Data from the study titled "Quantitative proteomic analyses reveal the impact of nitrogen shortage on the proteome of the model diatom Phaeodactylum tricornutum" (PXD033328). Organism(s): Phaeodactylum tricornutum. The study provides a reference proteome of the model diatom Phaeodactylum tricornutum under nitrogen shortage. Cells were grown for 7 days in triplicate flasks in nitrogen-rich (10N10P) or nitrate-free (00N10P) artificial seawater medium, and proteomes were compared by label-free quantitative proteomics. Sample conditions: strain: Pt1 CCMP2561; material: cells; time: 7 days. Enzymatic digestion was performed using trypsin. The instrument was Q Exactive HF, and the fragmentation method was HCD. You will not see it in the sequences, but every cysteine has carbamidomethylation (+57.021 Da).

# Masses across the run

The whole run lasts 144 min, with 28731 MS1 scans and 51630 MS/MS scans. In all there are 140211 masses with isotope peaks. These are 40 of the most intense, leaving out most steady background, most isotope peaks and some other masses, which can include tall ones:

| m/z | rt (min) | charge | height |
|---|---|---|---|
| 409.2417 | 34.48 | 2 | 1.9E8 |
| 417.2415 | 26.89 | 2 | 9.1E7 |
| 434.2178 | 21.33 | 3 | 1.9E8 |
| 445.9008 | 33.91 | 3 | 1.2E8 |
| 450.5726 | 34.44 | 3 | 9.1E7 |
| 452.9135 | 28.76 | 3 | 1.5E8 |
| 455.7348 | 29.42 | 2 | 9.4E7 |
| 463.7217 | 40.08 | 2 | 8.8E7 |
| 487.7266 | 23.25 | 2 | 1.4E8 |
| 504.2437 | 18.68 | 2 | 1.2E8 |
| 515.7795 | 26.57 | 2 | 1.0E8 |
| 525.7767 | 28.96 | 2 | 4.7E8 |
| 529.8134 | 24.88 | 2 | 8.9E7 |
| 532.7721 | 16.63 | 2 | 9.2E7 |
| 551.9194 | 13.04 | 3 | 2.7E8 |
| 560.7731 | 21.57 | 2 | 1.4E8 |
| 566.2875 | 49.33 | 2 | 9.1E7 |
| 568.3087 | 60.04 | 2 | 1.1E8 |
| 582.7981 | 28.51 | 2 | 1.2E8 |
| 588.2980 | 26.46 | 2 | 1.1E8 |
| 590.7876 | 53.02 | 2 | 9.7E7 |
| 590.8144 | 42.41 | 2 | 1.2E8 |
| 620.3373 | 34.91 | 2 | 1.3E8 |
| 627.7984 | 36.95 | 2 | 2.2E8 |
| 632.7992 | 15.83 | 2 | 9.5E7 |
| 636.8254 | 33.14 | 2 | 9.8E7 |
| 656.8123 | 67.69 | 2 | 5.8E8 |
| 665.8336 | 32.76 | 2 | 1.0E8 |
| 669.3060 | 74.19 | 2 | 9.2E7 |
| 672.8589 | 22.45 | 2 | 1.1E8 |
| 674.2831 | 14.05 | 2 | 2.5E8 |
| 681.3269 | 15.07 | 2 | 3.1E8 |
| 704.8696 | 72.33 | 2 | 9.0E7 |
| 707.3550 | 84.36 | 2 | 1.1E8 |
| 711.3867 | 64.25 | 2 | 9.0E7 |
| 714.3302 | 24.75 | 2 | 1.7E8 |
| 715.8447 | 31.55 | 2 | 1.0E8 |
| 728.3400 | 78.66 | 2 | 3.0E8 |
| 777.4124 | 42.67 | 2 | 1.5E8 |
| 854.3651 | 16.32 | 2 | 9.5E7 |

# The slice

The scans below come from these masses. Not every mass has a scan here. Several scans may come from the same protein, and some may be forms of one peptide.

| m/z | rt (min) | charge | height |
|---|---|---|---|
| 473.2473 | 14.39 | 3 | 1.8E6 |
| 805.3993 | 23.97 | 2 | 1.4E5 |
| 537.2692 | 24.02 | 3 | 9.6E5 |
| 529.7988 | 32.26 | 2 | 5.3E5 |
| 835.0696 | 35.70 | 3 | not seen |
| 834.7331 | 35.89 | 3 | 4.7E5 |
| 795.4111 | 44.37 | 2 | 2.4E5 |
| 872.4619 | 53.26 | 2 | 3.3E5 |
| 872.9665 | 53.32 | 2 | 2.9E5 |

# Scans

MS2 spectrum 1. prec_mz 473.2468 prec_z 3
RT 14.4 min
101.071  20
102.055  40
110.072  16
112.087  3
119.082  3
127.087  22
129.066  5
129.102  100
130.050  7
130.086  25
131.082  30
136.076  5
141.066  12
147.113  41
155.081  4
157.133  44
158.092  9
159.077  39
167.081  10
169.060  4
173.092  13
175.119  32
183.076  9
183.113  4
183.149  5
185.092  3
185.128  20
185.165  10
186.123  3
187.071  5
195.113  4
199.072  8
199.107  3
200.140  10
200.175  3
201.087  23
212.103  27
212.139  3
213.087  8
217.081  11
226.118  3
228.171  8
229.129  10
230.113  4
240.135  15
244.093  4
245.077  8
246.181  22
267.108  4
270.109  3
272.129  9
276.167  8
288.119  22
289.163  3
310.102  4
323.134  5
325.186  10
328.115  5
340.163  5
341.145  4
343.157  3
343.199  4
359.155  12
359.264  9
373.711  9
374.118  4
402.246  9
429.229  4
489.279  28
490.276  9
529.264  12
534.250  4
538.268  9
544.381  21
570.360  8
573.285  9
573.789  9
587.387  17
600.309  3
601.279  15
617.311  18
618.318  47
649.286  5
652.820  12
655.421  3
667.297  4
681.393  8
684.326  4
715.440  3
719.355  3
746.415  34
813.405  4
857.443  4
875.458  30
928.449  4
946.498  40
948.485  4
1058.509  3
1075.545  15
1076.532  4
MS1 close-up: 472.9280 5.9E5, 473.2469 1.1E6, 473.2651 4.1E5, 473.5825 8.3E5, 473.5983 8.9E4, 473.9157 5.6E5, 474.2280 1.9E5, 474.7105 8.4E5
Proposed peptides:
1. IASAEAEKESLNR: 0.99
Fragment annotation: y1 at 175.119, y2 at 289.163, y3 at 402.246, y4 at 489.279, y5 at 618.318, y6 at 746.415, y6(2+) at 373.711, y7 at 875.458, y8 at 946.498, y9 at 1075.545, y9(2+) at 538.268, y10(2+) at 573.789, y11(2+) at 617.311, y12(2+) at 652.820, b2 at 185.128, b4 at 343.199, y1-NH3 at 158.092, y5-H2O at 600.309, y7-H2O at 857.443, y7-H2O(2+) at 429.229, y9-NH3 at 1058.509, y9-H2O(2+) at 529.264, b4-H2O at 325.186, a2 at 157.133, int(ASA-H2O) at 212.103, int(ASA) at 230.113, int(SAE-H2O) at 270.109, int(SAE) at 288.119, int(ASAE) at 359.155, imm E at 102.055, imm R-NH3 at 112.087

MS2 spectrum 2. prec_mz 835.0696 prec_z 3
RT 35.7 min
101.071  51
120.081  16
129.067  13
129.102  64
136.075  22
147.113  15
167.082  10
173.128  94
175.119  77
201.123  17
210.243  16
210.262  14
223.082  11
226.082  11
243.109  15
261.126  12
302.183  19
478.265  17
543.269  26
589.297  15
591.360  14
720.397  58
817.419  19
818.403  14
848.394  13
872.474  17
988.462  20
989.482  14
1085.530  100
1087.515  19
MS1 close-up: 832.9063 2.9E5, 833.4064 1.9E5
Proposed peptides:
1. SLQNQDIM[Oxidation]DKDLPGNNSAEQLR via the M+1 peak: 0.90
Fragment annotation: y1 at 175.119, y7 at 817.419, y10 at 1085.530, y10(2+) at 543.269, y19(2+) at 1087.515, b2 at 201.123, a2 at 173.128, int(QN) at 243.109, int(IM[Oxidation]) at 261.126, imm Q at 101.071

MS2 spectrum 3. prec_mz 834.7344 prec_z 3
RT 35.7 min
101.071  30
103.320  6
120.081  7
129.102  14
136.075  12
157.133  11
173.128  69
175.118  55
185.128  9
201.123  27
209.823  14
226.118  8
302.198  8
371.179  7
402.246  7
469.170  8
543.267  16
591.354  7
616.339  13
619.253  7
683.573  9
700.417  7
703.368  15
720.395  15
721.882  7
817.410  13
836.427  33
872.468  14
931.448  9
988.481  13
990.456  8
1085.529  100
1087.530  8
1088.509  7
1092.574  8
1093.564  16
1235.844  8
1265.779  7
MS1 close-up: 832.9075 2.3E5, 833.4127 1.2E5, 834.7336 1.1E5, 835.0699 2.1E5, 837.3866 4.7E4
Proposed peptides:
1. SLQNQDIM[Oxidation]DKDLPGNNSAEQLR: 0.90
Fragment annotation: y1 at 175.118, y5 at 616.339, y6 at 703.368, y7 at 817.410, y8 at 931.448, y9 at 988.481, y10 at 1085.529, y10(2+) at 543.267, b2 at 201.123, a2 at 173.128, imm Q at 101.071

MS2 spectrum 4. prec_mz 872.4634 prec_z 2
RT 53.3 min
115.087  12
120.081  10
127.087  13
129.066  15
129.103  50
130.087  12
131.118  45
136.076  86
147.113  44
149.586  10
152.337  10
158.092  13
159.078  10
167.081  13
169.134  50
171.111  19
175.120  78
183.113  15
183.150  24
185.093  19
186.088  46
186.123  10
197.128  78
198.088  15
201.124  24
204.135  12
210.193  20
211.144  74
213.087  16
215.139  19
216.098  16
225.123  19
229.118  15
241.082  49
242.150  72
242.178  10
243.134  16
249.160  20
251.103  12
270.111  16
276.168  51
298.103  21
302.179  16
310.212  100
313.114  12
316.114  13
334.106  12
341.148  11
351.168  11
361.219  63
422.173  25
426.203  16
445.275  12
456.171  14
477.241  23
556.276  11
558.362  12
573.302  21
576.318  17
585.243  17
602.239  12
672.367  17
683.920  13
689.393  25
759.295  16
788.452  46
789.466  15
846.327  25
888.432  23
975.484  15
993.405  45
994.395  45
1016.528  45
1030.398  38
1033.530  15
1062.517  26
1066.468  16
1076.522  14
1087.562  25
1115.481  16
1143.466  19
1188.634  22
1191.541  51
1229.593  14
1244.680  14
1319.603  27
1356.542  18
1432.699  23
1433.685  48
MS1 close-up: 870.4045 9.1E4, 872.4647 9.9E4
Proposed peptides:
1. LQSNLTATQNDLNALK: 0.90
Fragment annotation: y1 at 147.113, y4 at 445.275, y5 at 558.362, y9 at 1016.528, y10 at 1087.562, y11 at 1188.634, b2 at 242.150, y1-H2O at 129.103, y1-NH3 at 130.087, b2-NH3 at 225.123, b4-NH3 at 426.203

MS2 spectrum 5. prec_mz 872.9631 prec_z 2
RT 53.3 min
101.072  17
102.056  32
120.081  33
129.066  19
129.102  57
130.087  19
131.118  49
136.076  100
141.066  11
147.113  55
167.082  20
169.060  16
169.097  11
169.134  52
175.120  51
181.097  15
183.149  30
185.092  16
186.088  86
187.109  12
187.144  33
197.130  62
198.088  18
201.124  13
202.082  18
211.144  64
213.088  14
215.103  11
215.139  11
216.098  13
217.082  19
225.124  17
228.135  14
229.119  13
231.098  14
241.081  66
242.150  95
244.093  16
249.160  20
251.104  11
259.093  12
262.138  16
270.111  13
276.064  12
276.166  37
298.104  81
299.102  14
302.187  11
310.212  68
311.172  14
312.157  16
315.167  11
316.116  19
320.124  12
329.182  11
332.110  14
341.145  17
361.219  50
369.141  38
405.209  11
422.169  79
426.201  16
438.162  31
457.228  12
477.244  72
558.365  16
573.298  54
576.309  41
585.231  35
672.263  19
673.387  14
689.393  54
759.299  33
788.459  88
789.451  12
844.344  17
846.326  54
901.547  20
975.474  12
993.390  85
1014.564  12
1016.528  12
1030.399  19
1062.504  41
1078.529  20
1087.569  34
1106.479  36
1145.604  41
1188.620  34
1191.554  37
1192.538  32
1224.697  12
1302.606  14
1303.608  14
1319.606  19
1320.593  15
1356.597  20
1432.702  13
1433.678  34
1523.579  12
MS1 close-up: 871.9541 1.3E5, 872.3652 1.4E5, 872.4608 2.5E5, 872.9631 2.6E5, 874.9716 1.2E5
Proposed peptides:
1. LQSNLTATQNDLNALK via the M+1 peak: 0.70
2. LQSN[Deamidated]LTATQNDLNALK: 0.20
Either deamidation, or the instrument picked a heavier isotope.
Fragment annotation for the leading candidate: y1 at 147.113, y5 at 558.365, y6 at 673.387, y9 at 1016.528, y10 at 1087.569, y11 at 1188.620, b2 at 242.150, b3 at 329.182, y1-H2O at 129.102, y1-NH3 at 130.087, b2-NH3 at 225.124, b3-H2O at 311.172, b3-NH3 at 312.157, b4-NH3 at 426.201, imm Q at 101.072

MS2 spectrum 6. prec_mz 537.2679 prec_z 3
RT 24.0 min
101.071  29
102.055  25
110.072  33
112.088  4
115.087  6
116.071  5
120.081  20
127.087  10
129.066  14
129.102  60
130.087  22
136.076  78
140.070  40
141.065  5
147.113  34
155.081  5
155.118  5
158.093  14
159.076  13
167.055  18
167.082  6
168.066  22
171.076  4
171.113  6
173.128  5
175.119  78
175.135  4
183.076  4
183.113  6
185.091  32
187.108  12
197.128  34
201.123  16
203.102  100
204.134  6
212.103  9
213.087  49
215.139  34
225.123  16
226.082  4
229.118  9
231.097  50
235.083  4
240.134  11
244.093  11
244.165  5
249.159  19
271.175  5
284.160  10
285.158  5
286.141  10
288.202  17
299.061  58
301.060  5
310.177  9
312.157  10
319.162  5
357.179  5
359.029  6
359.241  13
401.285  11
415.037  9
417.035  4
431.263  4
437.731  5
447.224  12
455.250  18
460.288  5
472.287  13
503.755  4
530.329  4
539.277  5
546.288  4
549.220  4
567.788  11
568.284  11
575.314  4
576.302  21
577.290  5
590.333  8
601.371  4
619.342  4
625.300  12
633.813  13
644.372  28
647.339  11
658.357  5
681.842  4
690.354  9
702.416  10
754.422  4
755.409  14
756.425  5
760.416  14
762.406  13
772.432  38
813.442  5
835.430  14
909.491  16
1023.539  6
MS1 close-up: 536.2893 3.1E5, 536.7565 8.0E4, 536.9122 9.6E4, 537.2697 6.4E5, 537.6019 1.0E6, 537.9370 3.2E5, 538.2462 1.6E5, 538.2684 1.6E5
Proposed peptides:
1. TELDGANHQNEILR: 0.99
Fragment annotation: y1 at 175.119, y2 at 288.202, y3 at 401.285, y4 at 530.329, y5 at 644.372, y6 at 772.432, y7 at 909.491, y7(2+) at 455.250, y8 at 1023.539, y10(2+) at 576.302, y11(2+) at 633.813, y12(2+) at 690.354, b2 at 231.097, y1-NH3 at 158.093, y2-NH3 at 271.175, y6-H2O at 754.422, y6-NH3 at 755.409, y8-NH3(2+) at 503.755, y9-NH3(2+) at 539.277, y10-NH3(2+) at 567.788, y11-NH3(2+) at 625.300, y12-NH3(2+) at 681.842, b2-H2O at 213.087, a2 at 203.102, int(DGA) at 244.093, int(LDG) at 286.141, int(NEI) at 357.179, imm Q at 101.071, imm E at 102.055, imm H at 110.072, imm R-NH3 at 112.088

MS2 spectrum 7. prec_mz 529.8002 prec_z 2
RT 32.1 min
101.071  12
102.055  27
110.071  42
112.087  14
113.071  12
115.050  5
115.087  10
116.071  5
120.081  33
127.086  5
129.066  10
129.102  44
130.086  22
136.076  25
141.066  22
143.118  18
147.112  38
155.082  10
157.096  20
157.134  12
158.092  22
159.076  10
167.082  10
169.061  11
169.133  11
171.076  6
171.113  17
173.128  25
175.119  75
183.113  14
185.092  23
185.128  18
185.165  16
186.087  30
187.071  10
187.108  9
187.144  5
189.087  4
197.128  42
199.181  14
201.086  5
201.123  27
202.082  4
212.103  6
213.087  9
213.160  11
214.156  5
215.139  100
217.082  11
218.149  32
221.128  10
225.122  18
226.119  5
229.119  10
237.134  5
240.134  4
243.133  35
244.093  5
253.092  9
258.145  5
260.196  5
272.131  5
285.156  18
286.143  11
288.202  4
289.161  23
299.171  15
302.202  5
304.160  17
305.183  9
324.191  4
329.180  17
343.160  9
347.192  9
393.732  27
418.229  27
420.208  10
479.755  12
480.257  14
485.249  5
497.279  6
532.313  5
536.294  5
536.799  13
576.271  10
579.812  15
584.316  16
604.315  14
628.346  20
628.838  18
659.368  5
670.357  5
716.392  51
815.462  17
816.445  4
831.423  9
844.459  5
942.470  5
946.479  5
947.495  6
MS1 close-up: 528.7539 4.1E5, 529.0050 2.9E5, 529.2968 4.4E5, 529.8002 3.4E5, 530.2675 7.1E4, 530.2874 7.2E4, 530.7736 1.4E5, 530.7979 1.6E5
Proposed peptides:
1. ELVGQLAEAK via the M+1 peak: 0.99
Fragment annotation: y1 at 147.112, y2 at 218.149, y3 at 347.192, y4 at 418.229, y6 at 659.368, y7 at 716.392, y8 at 815.462, b2 at 243.133, y1-H2O at 129.102, y1-NH3 at 130.086, y2-NH3 at 201.123, y3-H2O at 329.180, b2-H2O at 225.122, b3-H2O at 324.191, a1 at 102.055, a2 at 215.139, int(VGQ) at 285.156, int(GQL) at 299.171, imm Q at 101.071

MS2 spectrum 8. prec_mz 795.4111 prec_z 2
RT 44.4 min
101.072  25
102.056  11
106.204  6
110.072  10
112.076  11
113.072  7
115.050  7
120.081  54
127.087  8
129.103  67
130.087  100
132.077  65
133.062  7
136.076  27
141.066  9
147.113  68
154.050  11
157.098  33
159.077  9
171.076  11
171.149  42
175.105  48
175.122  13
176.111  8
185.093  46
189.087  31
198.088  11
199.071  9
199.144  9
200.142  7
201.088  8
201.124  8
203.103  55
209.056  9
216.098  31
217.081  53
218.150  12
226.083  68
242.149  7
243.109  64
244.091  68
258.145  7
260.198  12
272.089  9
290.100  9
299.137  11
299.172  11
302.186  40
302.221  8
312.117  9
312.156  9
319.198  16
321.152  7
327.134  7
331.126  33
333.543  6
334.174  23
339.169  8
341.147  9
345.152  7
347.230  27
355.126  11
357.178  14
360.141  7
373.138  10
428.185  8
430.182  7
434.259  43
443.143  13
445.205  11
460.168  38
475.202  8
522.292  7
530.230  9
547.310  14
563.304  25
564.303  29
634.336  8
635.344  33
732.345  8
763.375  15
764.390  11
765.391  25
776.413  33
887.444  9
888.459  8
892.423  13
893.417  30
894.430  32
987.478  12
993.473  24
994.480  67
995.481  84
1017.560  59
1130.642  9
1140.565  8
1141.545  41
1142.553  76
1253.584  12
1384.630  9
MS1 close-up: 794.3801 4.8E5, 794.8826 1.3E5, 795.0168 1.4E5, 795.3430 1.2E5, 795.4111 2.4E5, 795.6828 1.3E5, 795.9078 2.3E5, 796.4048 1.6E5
Proposed peptides:
1. SENEILQTQLDTAK: 0.90
Fragment annotation: y1 at 147.113, y2 at 218.150, y3 at 319.198, y5 at 547.310, y7 at 776.413, y9 at 1017.560, y10 at 1130.642, b2 at 217.081, b3 at 331.126, b4 at 460.168, y1-H2O at 129.103, y1-NH3 at 130.087, y2-NH3 at 201.124, y8-NH3 at 887.444, b2-H2O at 199.071, b4-NH3 at 443.143, a2 at 189.087, int(NEI-H2O) at 339.169, int(ENE-H2O) at 355.126, int(NEI) at 357.178, int(ENE) at 373.138, imm Q at 101.072, imm E at 102.056

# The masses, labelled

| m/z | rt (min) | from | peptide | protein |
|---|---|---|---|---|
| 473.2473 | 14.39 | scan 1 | IASAEAEKESLNR | Nucleoprotein TPR/MLP1 domain-containing protein (B7FZR5) |
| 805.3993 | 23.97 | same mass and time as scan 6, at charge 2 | TELDGANHQNEILR | Nucleoprotein TPR/MLP1 domain-containing protein (B7FZR5) |
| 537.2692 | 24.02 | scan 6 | TELDGANHQNEILR | Nucleoprotein TPR/MLP1 domain-containing protein (B7FZR5) |
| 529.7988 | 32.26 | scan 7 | ELVGQLAEAK via the M+1 peak | Nucleoprotein TPR/MLP1 domain-containing protein (B7FZR5) |
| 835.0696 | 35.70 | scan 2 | SLQNQDIM[Oxidation]DKDLPGNNSAEQLR via the M+1 peak | Nucleoprotein TPR/MLP1 domain-containing protein (B7FZR5) |
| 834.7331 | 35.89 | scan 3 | SLQNQDIM[Oxidation]DKDLPGNNSAEQLR | Nucleoprotein TPR/MLP1 domain-containing protein (B7FZR5) |
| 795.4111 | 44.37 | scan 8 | SENEILQTQLDTAK | Nucleoprotein TPR/MLP1 domain-containing protein (B7FZR5) |
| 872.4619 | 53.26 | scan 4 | LQSNLTATQNDLNALK | Nucleoprotein TPR/MLP1 domain-containing protein (B7FZR5) |
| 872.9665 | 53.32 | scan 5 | LQSNLTATQNDLNALK via the M+1 peak (uncertain) | Nucleoprotein TPR/MLP1 domain-containing protein (B7FZR5) |

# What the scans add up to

- Scans 1, 2, 3, 4, 5, 6, 7 and 8: 6 peptides of Nucleoprotein TPR/MLP1 domain-containing protein (PHATRDRAFT_35556, B7FZR5). These scans cover residues 1151-1164, 1190-1211, 1234-1249, 1266-1278, 1401-1414 and 1433-1442 of its 1902 residues.